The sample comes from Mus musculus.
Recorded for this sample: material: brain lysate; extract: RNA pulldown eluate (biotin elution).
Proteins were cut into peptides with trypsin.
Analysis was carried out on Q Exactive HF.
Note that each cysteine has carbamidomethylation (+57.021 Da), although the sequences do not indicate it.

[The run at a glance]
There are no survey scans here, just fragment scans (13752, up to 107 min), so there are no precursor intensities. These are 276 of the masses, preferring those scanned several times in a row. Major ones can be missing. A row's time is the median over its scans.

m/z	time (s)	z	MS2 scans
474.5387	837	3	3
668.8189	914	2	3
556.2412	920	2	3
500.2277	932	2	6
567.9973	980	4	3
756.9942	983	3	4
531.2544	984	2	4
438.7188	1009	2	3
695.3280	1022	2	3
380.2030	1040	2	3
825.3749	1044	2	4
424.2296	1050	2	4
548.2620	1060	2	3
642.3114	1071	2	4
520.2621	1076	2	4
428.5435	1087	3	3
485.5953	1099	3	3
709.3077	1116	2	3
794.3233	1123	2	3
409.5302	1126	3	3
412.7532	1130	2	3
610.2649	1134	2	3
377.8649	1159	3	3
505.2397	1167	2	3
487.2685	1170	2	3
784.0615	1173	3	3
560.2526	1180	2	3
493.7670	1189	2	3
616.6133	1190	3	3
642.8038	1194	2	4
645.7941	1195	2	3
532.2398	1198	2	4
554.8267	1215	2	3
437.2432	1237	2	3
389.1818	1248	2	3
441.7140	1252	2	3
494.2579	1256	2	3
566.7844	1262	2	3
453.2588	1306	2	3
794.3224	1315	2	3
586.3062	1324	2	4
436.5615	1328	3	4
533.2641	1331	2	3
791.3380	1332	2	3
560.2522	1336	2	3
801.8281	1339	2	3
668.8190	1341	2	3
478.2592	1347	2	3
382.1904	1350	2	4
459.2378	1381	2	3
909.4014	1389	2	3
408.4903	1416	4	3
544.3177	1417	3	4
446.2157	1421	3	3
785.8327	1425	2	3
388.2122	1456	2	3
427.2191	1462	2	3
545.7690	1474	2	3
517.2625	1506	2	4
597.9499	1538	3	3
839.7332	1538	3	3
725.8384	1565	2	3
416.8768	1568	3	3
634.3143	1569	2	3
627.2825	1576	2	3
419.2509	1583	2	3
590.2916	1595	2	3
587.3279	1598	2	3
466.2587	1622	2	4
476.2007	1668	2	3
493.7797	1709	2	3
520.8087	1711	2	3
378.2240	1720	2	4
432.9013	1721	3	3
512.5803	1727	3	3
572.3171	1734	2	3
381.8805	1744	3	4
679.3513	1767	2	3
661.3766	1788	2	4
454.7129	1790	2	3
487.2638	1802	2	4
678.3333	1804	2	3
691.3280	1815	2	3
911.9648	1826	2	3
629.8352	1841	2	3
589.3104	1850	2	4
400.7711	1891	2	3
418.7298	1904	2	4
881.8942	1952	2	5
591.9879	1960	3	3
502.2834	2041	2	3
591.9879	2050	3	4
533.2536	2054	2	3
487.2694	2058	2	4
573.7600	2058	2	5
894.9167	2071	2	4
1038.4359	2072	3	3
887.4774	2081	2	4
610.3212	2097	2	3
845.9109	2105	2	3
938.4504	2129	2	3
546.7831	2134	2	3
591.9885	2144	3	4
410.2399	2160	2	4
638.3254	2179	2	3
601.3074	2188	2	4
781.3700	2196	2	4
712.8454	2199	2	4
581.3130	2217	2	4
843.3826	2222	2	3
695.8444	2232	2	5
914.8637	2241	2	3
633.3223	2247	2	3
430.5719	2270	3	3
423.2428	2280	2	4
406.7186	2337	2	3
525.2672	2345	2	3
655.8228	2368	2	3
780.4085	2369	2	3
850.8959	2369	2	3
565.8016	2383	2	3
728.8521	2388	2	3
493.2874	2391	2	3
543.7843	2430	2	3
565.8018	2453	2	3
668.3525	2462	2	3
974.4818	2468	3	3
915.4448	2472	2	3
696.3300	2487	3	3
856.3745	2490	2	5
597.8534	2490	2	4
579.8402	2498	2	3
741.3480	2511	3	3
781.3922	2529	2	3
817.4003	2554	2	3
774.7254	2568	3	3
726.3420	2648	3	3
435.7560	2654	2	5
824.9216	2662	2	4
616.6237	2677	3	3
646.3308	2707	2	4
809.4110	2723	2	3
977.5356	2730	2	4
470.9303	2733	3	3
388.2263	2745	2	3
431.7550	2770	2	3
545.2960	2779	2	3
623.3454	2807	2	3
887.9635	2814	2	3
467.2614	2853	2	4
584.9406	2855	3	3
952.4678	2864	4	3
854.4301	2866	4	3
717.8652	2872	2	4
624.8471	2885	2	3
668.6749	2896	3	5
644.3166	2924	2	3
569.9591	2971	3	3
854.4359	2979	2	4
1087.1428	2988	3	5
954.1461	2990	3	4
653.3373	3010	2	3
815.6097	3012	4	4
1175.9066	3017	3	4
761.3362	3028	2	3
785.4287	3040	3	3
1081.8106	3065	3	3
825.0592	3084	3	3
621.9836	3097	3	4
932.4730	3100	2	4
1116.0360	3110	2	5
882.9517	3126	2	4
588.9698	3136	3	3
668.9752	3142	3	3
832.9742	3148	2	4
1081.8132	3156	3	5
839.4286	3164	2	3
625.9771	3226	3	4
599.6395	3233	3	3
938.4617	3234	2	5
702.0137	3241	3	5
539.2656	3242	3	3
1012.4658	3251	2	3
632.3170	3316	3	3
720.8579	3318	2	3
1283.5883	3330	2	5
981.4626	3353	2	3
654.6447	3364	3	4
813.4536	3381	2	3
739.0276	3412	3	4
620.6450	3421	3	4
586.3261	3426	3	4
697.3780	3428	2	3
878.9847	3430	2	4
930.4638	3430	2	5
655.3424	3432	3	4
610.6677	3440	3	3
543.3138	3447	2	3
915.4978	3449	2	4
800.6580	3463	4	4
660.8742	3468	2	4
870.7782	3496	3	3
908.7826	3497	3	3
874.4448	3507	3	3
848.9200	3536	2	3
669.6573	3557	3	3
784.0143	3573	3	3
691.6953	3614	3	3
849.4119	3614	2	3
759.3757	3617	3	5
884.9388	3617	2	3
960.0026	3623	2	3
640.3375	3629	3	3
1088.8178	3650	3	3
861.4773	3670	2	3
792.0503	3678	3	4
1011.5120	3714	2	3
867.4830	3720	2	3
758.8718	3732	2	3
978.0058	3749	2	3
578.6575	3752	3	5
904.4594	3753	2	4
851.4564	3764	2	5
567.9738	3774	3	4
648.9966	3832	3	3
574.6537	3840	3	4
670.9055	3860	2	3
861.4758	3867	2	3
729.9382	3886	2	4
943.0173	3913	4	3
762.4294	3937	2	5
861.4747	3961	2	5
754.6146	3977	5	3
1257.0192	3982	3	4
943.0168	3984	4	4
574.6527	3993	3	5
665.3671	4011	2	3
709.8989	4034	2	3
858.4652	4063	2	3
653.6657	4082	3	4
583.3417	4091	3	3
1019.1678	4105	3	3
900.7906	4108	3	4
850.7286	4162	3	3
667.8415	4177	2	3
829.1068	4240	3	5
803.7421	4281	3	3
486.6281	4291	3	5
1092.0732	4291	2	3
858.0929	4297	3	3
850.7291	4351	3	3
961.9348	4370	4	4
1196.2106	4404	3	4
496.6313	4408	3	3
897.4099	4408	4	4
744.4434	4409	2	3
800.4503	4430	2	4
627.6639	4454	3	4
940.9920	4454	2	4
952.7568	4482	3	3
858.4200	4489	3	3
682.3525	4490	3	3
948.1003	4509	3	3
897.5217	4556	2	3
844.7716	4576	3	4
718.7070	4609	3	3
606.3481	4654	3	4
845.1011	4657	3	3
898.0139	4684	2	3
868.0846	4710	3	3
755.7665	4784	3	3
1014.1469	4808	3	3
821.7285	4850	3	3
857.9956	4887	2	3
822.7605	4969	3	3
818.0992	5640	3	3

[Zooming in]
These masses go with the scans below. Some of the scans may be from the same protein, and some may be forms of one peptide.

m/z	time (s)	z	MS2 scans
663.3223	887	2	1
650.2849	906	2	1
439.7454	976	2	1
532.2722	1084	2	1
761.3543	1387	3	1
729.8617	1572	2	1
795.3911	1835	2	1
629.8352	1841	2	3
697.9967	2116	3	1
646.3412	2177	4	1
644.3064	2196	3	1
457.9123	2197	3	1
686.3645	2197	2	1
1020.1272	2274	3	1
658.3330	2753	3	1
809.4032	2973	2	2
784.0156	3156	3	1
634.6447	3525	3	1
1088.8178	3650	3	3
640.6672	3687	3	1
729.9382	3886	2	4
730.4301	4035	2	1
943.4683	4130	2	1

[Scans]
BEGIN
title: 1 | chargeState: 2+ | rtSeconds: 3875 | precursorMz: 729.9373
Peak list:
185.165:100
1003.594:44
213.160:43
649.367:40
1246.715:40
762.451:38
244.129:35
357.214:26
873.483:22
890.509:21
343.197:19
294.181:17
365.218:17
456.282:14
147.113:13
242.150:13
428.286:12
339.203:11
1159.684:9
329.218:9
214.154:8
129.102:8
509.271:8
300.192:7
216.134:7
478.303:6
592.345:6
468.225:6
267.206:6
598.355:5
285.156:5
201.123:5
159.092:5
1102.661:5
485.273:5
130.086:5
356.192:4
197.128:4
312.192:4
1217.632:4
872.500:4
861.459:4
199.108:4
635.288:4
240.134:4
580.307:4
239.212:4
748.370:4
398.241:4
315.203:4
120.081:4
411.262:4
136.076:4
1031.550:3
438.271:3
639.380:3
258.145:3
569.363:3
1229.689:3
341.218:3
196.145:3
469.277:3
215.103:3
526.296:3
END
Best candidate: VISGVLQLGNIAFK
ID confidence: very high
From: Myosin-9 (Myh9, Q8VDD5)
Peak identities:
mz,ion
120.081,imm F
129.102,y1-H2O+
130.086,y1-NH3+
147.113,y1+
185.165,a2+
201.123,int(IS)
213.160,b2+
214.154,int(LQ-CO)
240.134,int(ISG-H2O)
242.150,int(LQ)
244.129,int(SGV)
258.145,int(ISG)
285.156,int(LGN)
294.181,y2+
300.192,b3+
329.218,a4+
339.203,b4-H2O+
341.218,int(VLQ)
356.192,int(GNIA)
357.214,b4+
365.218,y3+
398.241,int(GVLQ)
428.286,a5+
438.271,b5-H2O+
456.282,b5+
478.303,y4+
569.363,b6+
592.345,y5+
649.367,y6+
762.451,y7+
873.483,y8-NH3+
890.509,y8+
1003.594,y9+
1102.661,y10+
1159.684,y11+
1229.689,y12-NH3+
1246.715,y12+

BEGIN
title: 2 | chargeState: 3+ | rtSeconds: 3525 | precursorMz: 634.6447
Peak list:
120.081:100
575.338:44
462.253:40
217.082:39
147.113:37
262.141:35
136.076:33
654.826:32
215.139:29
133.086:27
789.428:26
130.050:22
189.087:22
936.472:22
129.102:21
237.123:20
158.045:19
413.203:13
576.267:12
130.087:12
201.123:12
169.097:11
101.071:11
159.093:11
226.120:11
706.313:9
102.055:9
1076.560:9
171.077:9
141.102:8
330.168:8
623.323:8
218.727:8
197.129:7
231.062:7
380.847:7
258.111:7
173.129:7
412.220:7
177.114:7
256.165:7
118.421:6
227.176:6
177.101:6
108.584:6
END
Best candidate: TDITYPAGFM(ox)DVISIDK
ID confidence: very high
From: Small ribosomal subunit protein eS4 (Rps4x, P62702)
Peak identities:
mz,ion
120.081,imm F
129.102,y1-H2O+
130.087,y1-NH3+
136.076,imm Y
141.102,int(PA-CO)
147.113,y1+
169.097,int(PA)
173.129,int(IS-CO)
189.087,a2+
197.129,int(IT-H2O)
201.123,int(IS)
215.139,int(IT)
217.082,b2+
226.120,int(PAG)
262.141,y2+
330.168,b3+
413.203,b4-H2O+
462.253,y4+
575.338,y5+
576.267,b5-H2O+
654.826,y12++
789.428,y7+
936.472,y8+
1076.560,y10-CH4SO+

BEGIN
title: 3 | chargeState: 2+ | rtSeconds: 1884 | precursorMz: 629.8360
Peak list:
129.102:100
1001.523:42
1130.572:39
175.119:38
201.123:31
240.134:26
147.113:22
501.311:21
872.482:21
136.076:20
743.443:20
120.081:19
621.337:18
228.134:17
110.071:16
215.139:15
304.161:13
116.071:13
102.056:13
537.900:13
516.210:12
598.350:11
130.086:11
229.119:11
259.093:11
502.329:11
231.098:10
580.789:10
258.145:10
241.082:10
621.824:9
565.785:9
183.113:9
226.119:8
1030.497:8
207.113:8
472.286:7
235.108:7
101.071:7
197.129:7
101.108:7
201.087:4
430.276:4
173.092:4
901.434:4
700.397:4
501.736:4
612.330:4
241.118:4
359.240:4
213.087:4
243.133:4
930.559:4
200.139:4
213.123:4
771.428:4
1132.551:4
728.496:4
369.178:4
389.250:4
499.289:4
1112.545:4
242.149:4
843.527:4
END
Best candidate: KEEELQ(deam)AALAR
ID confidence: very high
From: Myosin-9 (Myh9, Q8VDD5) (or a close relative)
Peak identities:
mz,ion
101.108,a1+
102.056,imm E
175.119,y1+
240.134,b2-H2O+
241.118,b2-NH3+
258.145,b2+
359.240,y3+
369.178,b3-H2O+
430.276,y4+
501.311,y5+
565.785,y10++
743.443,y7+
872.482,y8+
1001.523,y9+
1112.545,y10-H2O+
1130.572,y10+

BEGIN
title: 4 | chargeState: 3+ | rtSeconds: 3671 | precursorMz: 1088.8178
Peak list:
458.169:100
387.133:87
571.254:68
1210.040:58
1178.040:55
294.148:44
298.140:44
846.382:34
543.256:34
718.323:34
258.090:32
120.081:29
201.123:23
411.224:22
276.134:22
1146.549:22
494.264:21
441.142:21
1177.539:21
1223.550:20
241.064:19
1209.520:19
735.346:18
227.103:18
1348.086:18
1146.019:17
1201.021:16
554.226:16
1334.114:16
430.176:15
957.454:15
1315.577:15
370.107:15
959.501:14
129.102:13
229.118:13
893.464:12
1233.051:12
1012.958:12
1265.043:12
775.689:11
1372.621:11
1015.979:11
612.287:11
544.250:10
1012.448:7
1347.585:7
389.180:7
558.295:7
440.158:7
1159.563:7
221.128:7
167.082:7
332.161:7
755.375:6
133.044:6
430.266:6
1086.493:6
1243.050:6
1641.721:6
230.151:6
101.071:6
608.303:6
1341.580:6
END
Best candidate: unidentified

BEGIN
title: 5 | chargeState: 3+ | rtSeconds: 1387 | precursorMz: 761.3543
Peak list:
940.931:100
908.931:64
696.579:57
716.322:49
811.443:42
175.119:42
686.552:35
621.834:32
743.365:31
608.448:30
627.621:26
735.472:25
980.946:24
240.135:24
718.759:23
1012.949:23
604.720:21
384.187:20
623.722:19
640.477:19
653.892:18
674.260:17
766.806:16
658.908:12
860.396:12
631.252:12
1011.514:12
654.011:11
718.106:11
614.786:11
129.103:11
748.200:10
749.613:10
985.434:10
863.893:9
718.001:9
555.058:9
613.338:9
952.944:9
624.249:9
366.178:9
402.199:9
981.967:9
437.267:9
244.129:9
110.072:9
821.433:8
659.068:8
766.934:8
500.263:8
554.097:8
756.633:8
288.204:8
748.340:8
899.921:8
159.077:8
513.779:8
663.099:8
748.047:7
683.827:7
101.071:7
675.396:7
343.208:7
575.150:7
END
Best candidate: ASVGSPGGSSEAHM(ox)AEPTLSTHR
ID confidence: very high
From: Signal-induced proliferation-associated 1-like protein 3 (Sipa1l3, G3X9J0)
Peak identities:
mz,ion
110.072,imm H
159.077,b2+
175.119,y1+
240.135,b3-H2O+
244.129,int(SVG)
384.187,b5-H2O+
402.199,b5+
500.263,y4+
613.338,y5+
683.827,y12++
748.340,y13++
811.443,y7+
863.893,y16++
908.931,y18-CH4SO++
940.931,y18++
1011.514,y9+
1012.949,y20++

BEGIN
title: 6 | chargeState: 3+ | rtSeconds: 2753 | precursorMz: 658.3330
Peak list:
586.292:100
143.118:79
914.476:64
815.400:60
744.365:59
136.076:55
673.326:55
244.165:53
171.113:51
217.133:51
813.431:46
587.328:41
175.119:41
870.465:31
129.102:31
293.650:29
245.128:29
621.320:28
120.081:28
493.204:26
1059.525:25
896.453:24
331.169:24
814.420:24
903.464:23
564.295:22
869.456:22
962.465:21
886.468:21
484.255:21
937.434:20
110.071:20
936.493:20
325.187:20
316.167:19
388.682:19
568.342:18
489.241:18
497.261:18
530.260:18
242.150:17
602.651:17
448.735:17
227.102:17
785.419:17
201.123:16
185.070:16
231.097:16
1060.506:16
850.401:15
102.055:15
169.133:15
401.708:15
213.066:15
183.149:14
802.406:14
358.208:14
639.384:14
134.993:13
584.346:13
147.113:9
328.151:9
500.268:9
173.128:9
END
Best candidate: RPVSFPETPFAASPAGADR
ID confidence: very high
From: Signal-induced proliferation-associated 1-like protein 3 (Sipa1l3, G3X9J0)
Peak identities:
mz,ion
102.055,imm E
120.081,imm F
175.119,y1+
227.102,int(PE)
231.097,int(ET)
245.128,y5++
293.650,y6++
316.167,int(PFA)
328.151,int(PET)
448.735,b8-H2O++
489.241,y5+
497.261,b9-H2O++
530.260,y11++
586.292,y6+
587.328,b5+
673.326,y7+
744.365,y8+
813.431,b7+
815.400,y9+
896.453,b8-H2O+
914.476,b8+
962.465,y10+
1059.525,y11+

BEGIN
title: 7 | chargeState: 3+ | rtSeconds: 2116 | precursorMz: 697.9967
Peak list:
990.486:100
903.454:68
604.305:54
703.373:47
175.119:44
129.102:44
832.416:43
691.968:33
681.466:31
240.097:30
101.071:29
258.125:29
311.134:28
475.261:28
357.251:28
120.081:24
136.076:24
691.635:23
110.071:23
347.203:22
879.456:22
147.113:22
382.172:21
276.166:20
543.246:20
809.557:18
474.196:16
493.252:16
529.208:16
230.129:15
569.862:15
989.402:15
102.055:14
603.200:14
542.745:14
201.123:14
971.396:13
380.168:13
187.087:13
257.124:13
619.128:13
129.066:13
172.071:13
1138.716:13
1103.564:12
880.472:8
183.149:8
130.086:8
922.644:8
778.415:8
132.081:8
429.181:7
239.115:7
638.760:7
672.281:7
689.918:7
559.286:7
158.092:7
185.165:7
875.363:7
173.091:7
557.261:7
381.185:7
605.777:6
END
Best candidate: QQAAM(ox)GSQGNLSAEVEQATR
ID confidence: very high
From: V-type proton ATPase subunit G 2 (Atp6v1g2, Q9WTT4)
Peak identities:
mz,ion
101.071,a1+
102.055,imm E
158.092,y1-NH3+
172.071,int(GN)
173.091,int(AT)
175.119,y1+
201.123,int(LS)
239.115,b2-H2O+
240.097,b2-NH3+
257.124,b2+
276.166,y2+
311.134,b3-NH3+
347.203,y3+
381.185,b4-H2O+
382.172,b4-NH3+
475.261,y4+
529.208,b5-NH3+
604.305,y5+
672.281,b7-H2O+
703.373,y6+
832.416,y7+
875.363,b9+
903.454,y8+
971.396,b10-H2O+
989.402,b10+
990.486,y9+
1103.564,y10+
Likely co-fragmented peptide: AWTDIKPVKPIK (2+, m/z 698.42): y1+ 147.113, b2+ 258.125, y3+ 357.251, b4+ 474.196, y6+ 681.466, y7+ 809.557, y8+ 922.644, y10+ 1138.716

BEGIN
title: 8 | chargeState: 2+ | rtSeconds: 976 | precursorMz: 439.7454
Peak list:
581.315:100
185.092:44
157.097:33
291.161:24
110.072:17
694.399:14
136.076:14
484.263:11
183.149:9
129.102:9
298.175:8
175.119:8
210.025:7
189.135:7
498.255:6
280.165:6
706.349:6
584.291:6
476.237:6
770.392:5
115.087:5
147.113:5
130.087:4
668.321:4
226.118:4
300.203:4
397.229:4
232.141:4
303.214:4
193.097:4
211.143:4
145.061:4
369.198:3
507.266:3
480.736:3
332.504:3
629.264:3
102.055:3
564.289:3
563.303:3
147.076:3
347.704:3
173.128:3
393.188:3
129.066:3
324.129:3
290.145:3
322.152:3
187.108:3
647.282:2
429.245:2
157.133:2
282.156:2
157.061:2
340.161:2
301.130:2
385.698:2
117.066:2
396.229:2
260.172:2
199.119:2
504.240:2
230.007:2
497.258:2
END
Best candidate: SPIYRSR
ID confidence: high
From: tRNA (32-2'-O)-methyltransferase regulator THADA (Thada, A8C756)
Peak identities:
mz,ion
136.076,imm Y
157.097,a2+
175.119,y1+
183.149,int(PI-CO)
185.092,b2+
211.143,int(PI)
280.165,b3-H2O+
282.156,y4-H2O++
291.161,y4++
298.175,b3+
347.704,y5++
396.229,y6++
563.303,y4-H2O+
564.289,y4-NH3+
581.315,y4+
694.399,y5+

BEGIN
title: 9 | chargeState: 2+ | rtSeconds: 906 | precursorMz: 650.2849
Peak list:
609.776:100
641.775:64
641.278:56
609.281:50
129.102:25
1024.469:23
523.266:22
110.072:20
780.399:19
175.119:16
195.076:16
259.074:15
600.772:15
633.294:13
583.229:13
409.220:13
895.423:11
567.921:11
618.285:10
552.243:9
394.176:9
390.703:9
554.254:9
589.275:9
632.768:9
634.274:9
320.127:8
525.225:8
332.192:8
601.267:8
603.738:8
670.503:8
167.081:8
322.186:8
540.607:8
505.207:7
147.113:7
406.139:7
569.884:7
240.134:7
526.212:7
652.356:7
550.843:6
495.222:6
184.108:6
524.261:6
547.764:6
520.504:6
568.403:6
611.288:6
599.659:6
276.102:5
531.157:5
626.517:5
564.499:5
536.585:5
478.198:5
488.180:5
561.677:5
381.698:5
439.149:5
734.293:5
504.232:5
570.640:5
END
Best candidate: QM(ox)EDEKNSFR
ID confidence: very high
From: Myosin-9 (Myh9, Q8VDD5)
Peak identities:
mz,ion
175.119,y1+
259.074,b2-NH3+
276.102,b2+
322.186,y2+
381.698,y6-H2O++
390.703,y6++
409.220,y3+
523.266,y4+
618.285,precursor-CH4SO++
641.278,precursor-H2O++
641.775,precursor-NH3++
780.399,y6+
895.423,y7+
1024.469,y8+

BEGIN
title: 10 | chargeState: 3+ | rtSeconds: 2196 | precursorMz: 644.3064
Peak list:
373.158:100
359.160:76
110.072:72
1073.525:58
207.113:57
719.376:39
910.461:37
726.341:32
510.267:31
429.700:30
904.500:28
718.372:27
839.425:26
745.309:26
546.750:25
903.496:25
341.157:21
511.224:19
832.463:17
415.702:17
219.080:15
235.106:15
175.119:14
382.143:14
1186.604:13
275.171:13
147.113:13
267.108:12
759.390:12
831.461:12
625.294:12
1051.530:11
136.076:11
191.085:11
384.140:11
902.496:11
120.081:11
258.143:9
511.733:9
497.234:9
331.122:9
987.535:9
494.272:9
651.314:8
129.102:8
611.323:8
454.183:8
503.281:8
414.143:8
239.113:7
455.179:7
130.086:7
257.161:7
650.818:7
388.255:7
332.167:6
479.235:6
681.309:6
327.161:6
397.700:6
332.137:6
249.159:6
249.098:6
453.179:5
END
Best candidate: HEM(ox)PPHIYAITDTAYR
ID confidence: very high
From: Myosin-9 (Myh9, Q8VDD5)
Peak identities:
mz,ion
110.072,imm H
136.076,imm Y
175.119,y1+
207.113,int(YA-CO)
235.106,int(YA)
239.113,a2+
249.098,b2-H2O+
267.108,b2+
373.158,b6++
414.143,b3+
429.700,b7++
510.267,y4+
546.750,b9++
625.294,y5+
681.309,b6-CH4SO+
726.341,y6+
745.309,b6+
759.390,y13++
839.425,y7+
910.461,y8+
1073.525,y9+
1186.604,y10+

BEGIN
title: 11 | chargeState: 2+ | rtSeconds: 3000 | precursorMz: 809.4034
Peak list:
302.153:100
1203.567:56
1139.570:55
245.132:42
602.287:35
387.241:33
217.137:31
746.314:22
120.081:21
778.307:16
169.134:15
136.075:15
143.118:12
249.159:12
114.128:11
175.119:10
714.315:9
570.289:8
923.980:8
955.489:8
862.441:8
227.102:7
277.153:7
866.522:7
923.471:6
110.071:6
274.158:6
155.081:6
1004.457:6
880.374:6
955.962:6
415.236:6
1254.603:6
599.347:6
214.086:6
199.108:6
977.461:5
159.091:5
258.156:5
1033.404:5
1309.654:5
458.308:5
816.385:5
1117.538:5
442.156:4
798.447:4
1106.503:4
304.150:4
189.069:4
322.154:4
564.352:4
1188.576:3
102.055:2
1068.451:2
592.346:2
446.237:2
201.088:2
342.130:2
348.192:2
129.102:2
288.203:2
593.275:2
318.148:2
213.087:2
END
Best candidate: IMGIPEDEQM(ox)GLLR
ID confidence: very high
From: Myosin-9 (Myh9, Q8VDD5)
Peak identities:
mz,ion
102.055,imm E
175.119,y1+
189.069,int(MG)
199.108,int(PE-CO)
217.137,a2+
227.102,int(PE)
245.132,b2+
274.158,a3+
288.203,y2+
302.153,b3+
318.148,int(M(ox)GL)
342.130,int(PED)
387.241,a4+
415.236,b4+
458.308,y4+
570.289,y10-CH4SO++
593.275,y10-H2O++
602.287,y10++
798.447,y7-CH4SO+
862.441,y7+
1106.503,y9+
1139.570,y10-CH4SO+
1203.567,y10+

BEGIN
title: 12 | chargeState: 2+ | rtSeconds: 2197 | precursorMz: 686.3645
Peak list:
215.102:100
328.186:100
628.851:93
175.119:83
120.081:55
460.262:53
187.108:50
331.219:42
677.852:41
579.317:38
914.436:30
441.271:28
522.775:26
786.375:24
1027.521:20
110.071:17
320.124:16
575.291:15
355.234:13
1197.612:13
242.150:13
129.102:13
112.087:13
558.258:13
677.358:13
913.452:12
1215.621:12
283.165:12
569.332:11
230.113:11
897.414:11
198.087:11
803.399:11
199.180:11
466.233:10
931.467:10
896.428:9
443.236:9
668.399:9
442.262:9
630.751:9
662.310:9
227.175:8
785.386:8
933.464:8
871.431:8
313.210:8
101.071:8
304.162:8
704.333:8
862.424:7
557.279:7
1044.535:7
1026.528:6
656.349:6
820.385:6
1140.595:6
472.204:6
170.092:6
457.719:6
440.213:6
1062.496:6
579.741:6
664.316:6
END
Best candidate: DVLLQVEDERR
ID confidence: very high
From: Myosin-9 (Myh9, Q8VDD5)
Peak identities:
mz,ion
101.071,imm Q
112.087,imm R-NH3
175.119,y1+
187.108,a2+
199.180,int(LL-CO)
215.102,b2+
227.175,int(LL)
242.150,int(LQ)
313.210,y2-H2O+
328.186,b3+
331.219,y2+
355.234,int(LLQ)
441.271,b4+
443.236,y3-NH3+
457.719,y7-NH3++
460.262,y3+
466.233,y7++
472.204,int(QVED)
522.775,y8++
557.279,y4-H2O+
558.258,y4-NH3+
569.332,b5+
575.291,y4+
579.317,y9++
628.851,y10++
668.399,b6+
677.358,precursor-H2O++
677.852,precursor-NH3++
704.333,y5+
785.386,y6-H2O+
786.375,y6-NH3+
803.399,y6+
913.452,y7-H2O+
914.436,y7-NH3+
931.467,y7+
1026.528,y8-H2O+
1027.521,y8-NH3+
1044.535,y8+
1140.595,y9-NH3+
1197.612,b10+

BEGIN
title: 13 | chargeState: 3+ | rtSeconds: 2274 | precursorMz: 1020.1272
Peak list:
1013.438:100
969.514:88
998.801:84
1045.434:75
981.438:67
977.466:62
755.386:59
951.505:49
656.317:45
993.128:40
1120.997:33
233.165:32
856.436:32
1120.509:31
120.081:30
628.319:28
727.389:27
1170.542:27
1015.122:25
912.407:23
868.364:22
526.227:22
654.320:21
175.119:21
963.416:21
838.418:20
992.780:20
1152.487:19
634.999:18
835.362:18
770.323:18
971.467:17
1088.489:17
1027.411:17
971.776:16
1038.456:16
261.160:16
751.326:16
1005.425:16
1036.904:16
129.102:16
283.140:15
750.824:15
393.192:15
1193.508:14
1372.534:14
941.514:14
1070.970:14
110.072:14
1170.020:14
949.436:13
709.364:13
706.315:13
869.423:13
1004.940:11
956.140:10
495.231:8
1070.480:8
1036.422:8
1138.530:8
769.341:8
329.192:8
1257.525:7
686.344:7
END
Best candidate: FLSNGHVTIPGQQDKDM(diox)FQETMEAM(ox)R
ID confidence: very low
Could also be: FLSNGHVTIPGQQDKDMFQETM(diox)EAM(ox)R - very low
The peaks do not settle the modification site.
From: Myosin-9 (Myh9, Q8VDD5), if the peptide is right
Peak identities for the first candidate:
mz,ion
110.072,imm H
120.081,imm F
175.119,y1+
233.165,a2+
261.160,b2+
283.140,int(PGQ)
329.192,y3-CH4SO+
393.192,y3+
526.227,int(PGQQD)
628.319,a6+
654.320,int(PGQQDK)
656.317,b6+
727.389,a7+
755.386,b7+
838.418,b8-H2O+
856.436,b8+
869.423,b16++
941.514,a9+
951.505,b9-H2O+
969.514,b9+
998.801,precursor-CH4SO+++
1013.438,y17-CH4SO++
1036.422,y17-H2O++
1036.904,y17-NH3++
1045.434,y17++
1120.509,y19-CH4SO++
1152.487,y19++
1193.508,y20-NH3++
1257.525,y10-CH4SO+

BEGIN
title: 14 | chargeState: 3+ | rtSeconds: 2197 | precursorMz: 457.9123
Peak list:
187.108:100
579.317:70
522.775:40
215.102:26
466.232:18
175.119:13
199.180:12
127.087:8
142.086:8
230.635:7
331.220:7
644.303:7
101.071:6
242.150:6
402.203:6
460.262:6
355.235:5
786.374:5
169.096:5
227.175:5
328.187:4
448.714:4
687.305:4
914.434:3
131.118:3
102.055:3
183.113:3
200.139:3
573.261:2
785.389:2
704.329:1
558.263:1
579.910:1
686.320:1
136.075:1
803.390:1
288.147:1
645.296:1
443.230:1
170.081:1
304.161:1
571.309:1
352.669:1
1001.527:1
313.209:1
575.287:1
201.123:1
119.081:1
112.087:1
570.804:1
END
Same neutral mass as scan 12, at another charge and at about the same time. Recurring here: that scan's y1+, y2+, y3+, y4+, y5+, y7++, y8++ and y9++.
Best candidate: DVLLQVEDERR
ID confidence: very high
From: Myosin-9 (Myh9, Q8VDD5)
Peak identities:
mz,ion
101.071,imm Q
102.055,imm E
112.087,imm R-NH3
175.119,y1+
187.108,a2+
199.180,int(LL-CO)
215.102,b2+
227.175,int(LL)
230.635,y3++
242.150,int(LQ)
288.147,y4++
313.209,y2-H2O+
328.187,b3+
331.220,y2+
352.669,y5++
355.235,int(LLQ)
402.203,y6++
443.230,y3-NH3+
460.262,y3+
466.232,y7++
522.775,y8++
558.263,y4-NH3+
570.804,y9-NH3++
571.309,y9-NH3++ isotope
575.287,y4+
579.317,y9++
686.320,y5-H2O+
687.305,y5-NH3+
704.329,y5+
785.389,y6-H2O+
786.374,y6-NH3+
914.434,y7-NH3+

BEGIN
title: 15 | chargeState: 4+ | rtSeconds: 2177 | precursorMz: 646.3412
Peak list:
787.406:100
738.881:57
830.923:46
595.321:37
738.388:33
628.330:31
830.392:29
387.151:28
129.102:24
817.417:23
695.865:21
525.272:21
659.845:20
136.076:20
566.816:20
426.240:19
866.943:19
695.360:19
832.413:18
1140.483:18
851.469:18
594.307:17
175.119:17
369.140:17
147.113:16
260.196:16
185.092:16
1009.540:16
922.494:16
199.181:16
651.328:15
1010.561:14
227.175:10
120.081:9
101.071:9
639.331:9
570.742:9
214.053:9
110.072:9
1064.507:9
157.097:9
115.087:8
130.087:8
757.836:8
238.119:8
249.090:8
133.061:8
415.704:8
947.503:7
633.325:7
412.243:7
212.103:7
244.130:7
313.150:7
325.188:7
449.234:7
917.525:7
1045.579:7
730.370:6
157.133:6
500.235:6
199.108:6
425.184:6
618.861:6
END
Best candidate: AADRLPNLASPSAEGPPRPSPGTAPR
ID confidence: high
From: Target of Myb1 membrane trafficking protein (Tom1, O88746)
Peak identities:
mz,ion
115.087,a2+
157.097,int(SP-CO)
175.119,y1+
185.092,int(SP)
212.103,int(PN)
325.188,int(LPN)
426.240,b8++
525.272,y16+++
566.816,y11++
595.321,y12++
633.325,b19+++
651.328,y13-NH3++
659.845,y13++
695.360,y14++
695.865,y14++ isotope
730.370,y15-NH3++
738.388,b7+
738.881,y15++
787.406,y16++
830.923,y17++
851.469,b8+
1009.540,b10+

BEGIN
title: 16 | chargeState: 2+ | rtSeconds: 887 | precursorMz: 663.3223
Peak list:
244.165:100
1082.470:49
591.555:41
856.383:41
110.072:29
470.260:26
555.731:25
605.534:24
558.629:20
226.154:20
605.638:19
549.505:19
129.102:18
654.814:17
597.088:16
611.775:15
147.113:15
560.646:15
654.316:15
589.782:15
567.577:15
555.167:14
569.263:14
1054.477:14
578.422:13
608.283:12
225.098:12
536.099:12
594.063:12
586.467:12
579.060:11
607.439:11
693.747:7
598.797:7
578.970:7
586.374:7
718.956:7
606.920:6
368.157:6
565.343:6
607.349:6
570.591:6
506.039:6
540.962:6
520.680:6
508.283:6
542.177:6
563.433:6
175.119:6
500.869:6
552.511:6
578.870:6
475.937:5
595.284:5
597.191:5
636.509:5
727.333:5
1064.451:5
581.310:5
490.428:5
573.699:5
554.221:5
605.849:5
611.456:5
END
Best candidate: EREPGSAEPEPK
ID confidence: very high
From: OTU domain-containing protein 4 (Otud4, B2RRE7)
Peak identities:
mz,ion
129.102,y1-H2O+
147.113,y1+
226.154,y2-H2O+
244.165,y2+
470.260,y4+
569.263,b5+
589.782,y11-H2O++
598.797,y11++
654.316,precursor-H2O++
654.814,precursor-NH3++
727.333,b7+
856.383,b8+
1054.477,a10+
1064.451,b10-H2O+
1082.470,b10+

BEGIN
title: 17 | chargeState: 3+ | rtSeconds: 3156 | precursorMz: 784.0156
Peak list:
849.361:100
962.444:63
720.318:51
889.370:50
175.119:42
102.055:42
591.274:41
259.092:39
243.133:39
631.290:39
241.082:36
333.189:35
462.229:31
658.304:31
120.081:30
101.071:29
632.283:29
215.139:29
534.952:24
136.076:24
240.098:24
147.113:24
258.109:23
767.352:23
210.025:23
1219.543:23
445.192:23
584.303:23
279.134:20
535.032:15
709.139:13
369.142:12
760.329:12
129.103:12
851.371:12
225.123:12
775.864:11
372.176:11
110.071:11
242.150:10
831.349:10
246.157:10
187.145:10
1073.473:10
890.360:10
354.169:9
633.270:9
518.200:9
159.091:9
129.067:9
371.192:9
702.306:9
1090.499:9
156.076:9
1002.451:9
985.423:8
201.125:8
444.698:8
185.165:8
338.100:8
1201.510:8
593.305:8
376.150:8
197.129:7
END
Best candidate: M(ox)QQNIQ(deam)ELEEQLEEEESAR
ID confidence: high
From: Myosin-9 (Myh9, Q8VDD5)
Peak identities:
mz,ion
101.071,imm Q
102.055,imm E
175.119,y1+
215.139,int(IQ(deam)-CO)
240.098,int(EQ-H2O)
241.082,int(Q(deam)E-H2O)
242.150,int(QL)
243.133,int(IQ(deam))
246.157,y2+
258.109,int(EQ)
259.092,int(Q(deam)E)
333.189,y3+
354.169,int(IQ(deam)E-H2O)
371.192,int(EQL)
372.176,int(IQ(deam)E)
462.229,y4+
518.200,b4+
591.274,y5+
631.290,b5+
702.306,y6-H2O+
720.318,y6+
760.329,b6+
831.349,y7-H2O+
849.361,y7+
851.371,y14-H2O++
889.370,b7+
962.444,y8+
985.423,b8-NH3+
1002.451,b8+
1073.473,y9-NH3+
1090.499,y9+
1219.543,y10+

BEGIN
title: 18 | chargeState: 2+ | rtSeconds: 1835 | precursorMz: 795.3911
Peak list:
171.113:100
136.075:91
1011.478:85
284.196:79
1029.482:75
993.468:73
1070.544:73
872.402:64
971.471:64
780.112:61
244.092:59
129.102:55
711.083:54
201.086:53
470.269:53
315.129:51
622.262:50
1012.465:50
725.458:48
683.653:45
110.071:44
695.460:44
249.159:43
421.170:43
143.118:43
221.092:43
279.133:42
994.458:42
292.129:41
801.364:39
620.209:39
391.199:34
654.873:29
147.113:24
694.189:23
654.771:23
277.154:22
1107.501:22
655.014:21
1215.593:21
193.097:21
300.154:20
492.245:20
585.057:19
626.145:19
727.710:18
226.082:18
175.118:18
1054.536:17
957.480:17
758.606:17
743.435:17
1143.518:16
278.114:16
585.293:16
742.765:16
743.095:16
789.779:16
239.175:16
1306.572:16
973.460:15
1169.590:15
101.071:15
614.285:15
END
Best candidate: no confident match

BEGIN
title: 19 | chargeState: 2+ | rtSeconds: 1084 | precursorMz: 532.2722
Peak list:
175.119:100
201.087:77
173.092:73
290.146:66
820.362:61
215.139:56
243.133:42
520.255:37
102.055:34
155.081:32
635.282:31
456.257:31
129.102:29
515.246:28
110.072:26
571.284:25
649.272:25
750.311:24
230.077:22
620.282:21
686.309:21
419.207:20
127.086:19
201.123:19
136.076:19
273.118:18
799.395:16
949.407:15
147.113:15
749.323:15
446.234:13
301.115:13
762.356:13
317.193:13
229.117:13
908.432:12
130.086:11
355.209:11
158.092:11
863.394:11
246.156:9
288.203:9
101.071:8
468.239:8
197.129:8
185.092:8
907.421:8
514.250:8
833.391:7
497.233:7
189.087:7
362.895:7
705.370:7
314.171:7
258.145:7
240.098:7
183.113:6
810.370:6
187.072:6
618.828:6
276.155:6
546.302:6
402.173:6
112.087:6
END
Best candidate: not identified
A peptide near this m/z would explain some peaks: AELDDTPM(ox)R (2+, m/z 532.24): y1+ 175.119, b2+ 201.087, b3+ 314.171, y3+ 419.207, y4+ 520.255, y5+ 635.282, y6+ 750.311, y7+ 863.394

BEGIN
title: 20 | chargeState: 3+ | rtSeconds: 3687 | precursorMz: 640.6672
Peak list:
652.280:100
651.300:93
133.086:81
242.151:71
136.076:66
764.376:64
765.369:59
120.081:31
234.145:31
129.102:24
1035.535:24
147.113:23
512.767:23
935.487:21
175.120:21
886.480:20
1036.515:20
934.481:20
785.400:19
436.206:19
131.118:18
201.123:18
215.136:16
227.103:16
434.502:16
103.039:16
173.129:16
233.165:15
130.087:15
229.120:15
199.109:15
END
Best candidate: LQVELDSVTGLLSQSDSK with an M+1 precursor
ID confidence: high
From: Myosin-9 (Myh9, Q8VDD5)
Peak identities:
mz,ion
129.102,y1-H2O+
130.087,y1-NH3+
147.113,y1+
234.145,y2+
242.151,b2+
436.206,y4+
651.300,y6+
764.376,y7+
785.400,b7+
934.481,y9+
935.487,y9+ isotope
1035.535,y10+

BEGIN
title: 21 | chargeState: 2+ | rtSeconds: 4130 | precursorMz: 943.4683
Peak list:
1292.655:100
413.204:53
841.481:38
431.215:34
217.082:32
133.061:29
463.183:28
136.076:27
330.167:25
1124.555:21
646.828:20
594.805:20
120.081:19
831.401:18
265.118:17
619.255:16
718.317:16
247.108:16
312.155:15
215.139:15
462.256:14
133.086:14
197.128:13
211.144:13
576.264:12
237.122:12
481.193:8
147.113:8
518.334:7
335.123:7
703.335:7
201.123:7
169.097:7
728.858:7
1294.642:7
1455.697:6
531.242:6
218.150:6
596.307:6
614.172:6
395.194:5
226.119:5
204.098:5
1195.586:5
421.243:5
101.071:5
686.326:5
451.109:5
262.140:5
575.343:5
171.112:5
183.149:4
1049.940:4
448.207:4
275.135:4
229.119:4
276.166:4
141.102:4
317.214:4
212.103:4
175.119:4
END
Against scan 2, this peptide measures about 15.99 Da lighter. Shared peaks include that scan's b2+, b3+, y1+, y2+, y4+ and y5+. Moved by the same mass, divided by the ion's charge: scan 2's y12++ to 646.828.
Best candidate: TDITYPAGFMDVISIDK
ID confidence: very high
From: Small ribosomal subunit protein eS4 (Rps4x, P62702)
Peak identities:
mz,ion
120.081,imm F
136.076,imm Y
141.102,int(PA-CO)
147.113,y1+
169.097,int(PA)
197.128,int(IT-H2O)
201.123,int(IS)
215.139,int(IT)
217.082,b2+
226.119,int(PAG)
229.119,int(DI)
237.122,int(TY-CO)
247.108,int(TY-H2O)
262.140,y2+
265.118,int(TY)
312.155,b3-H2O+
330.167,b3+
413.204,b4-H2O+
431.215,b4+
462.256,y4+
575.343,y5+
576.264,b5-H2O+
619.255,int(PAGFMD)
646.828,y12++
1124.555,y10+
1195.586,y11+
1292.655,y12+
1455.697,y13+

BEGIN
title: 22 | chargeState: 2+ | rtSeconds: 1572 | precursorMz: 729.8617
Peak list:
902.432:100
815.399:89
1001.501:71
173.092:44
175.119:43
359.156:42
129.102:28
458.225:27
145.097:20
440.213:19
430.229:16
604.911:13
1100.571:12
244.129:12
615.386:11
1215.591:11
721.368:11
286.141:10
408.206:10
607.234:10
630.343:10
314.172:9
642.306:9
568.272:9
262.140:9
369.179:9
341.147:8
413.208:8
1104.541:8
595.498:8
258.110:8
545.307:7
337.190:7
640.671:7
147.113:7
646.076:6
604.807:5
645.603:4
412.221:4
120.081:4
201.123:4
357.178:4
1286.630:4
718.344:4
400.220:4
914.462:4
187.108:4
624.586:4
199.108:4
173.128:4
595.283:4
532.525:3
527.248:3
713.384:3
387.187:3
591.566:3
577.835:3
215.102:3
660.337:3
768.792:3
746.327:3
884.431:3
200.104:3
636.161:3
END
Best candidate: TAADVVSPGANSVDR
ID confidence: very high
From: OTU domain-containing protein 4 (Otud4, B2RRE7)
Peak identities:
mz,ion
145.097,a2+
173.092,b2+
175.119,y1+
187.108,int(VS)
215.102,int(DV)
244.129,b3+
258.110,int(AAD)
286.141,int(ADV)
314.172,int(DVV)
341.147,b4-H2O+
357.178,int(AADV)
359.156,b4+
408.206,y8++
430.229,a5+
440.213,b5-H2O+
458.225,b5+
718.344,y7+
815.399,y8+
884.431,y9-H2O+
902.432,y9+
1001.501,y10+
1100.571,y11+
1215.591,y12+
1286.630,y13+

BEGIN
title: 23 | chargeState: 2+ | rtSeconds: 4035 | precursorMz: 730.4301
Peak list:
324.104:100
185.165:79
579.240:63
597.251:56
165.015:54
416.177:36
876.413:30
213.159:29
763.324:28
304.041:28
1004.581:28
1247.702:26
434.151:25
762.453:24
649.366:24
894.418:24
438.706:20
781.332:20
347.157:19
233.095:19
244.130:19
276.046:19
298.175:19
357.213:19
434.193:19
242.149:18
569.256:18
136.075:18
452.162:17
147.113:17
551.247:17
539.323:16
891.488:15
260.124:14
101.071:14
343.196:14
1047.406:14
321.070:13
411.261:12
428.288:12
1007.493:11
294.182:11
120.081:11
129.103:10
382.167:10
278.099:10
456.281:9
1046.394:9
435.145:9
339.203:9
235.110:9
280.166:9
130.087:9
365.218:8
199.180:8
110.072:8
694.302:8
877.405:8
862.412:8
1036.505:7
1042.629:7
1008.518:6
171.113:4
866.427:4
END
Compared with scan 1, this peptide measures about 0.99 Da heavier. The peaks in common include scan 1's b2+, b4+, b5+, y1+, y2+, y3+, y6+ and y7+. Shifted by that mass: that scan's y8+ to 891.488, y9+ to 1004.581, y12+ to 1247.702.
Best candidate: VISGVLQ(deam)LGNIAFK
ID confidence: very high
From: Myosin-9 (Myh9, Q8VDD5)
Peak identities:
mz,ion
120.081,imm F
129.103,y1-H2O+
130.087,y1-NH3+
147.113,y1+
185.165,a2+
213.159,b2+
244.130,int(SGV)
294.182,y2+
339.203,b4-H2O+
357.213,b4+
365.218,y3+
428.288,a5+
456.281,b5+
649.366,y6+
762.453,y7+
891.488,y8+
1004.581,y9+
1247.702,y12+

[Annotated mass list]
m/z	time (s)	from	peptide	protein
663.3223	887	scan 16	EREPGSAEPEPK	Otud4
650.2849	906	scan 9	QM(ox)EDEKNSFR	Myh9
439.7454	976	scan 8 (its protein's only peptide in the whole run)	SPIYRSR	Thada (rests on one peptide)
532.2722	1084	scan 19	unknown	-
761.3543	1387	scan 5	ASVGSPGGSSEAHM(ox)AEPTLSTHR	Sipa1l3
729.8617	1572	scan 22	TAADVVSPGANSVDR	Otud4
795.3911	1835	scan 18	unknown	-
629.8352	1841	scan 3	KEEELQ(deam)AALAR	Myh9 (or a close relative)
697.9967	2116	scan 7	QQAAM(ox)GSQGNLSAEVEQATR	Atp6v1g2
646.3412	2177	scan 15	AADRLPNLASPSAEGPPRPSPGTAPR	Tom1
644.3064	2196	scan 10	HEM(ox)PPHIYAITDTAYR	Myh9
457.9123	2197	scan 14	DVLLQVEDERR	Myh9
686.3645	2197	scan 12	DVLLQVEDERR	Myh9
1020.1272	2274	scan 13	FLSNGHVTIPGQQDKDM(diox)FQETMEAM(ox)R (only a guess)	Myh9, if the peptide is right
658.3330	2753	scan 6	RPVSFPETPFAASPAGADR	Sipa1l3
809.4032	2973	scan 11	IMGIPEDEQM(ox)GLLR	Myh9
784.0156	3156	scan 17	M(ox)QQNIQ(deam)ELEEQLEEEESAR	Myh9
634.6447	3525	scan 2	TDITYPAGFM(ox)DVISIDK	Rps4x
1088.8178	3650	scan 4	unknown	-
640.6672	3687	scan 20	LQVELDSVTGLLSQSDSK with an M+1 precursor	Myh9
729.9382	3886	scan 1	VISGVLQLGNIAFK	Myh9
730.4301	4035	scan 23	VISGVLQ(deam)LGNIAFK	Myh9
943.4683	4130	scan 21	TDITYPAGFMDVISIDK	Rps4x

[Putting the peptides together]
- Scans 1, 3, 9, 10, 11, 12, 14, 17, 20 and 23: 8 peptides of Myosin-9 (Myh9, Q8VDD5). These scans cover residues 144-159, 328-355, 941-959, 1081-1091, 1278-1295, 1333-1342 and 1846-1856 of its 1960 residues. 1 of the peptides could also come from a close relative. Scan 13 may belong here too.
- Scans 5 and 6: 2 peptides of Signal-induced proliferation-associated 1-like protein 3 (Sipa1l3, G3X9J0). These scans cover residues 440-462 and 1126-1144 of its 1776 residues.
- Scans 16 and 22: 2 peptides of OTU domain-containing protein 4 (Otud4, B2RRE7). These scans cover residues 965-976 and 994-1008 of its 1107 residues.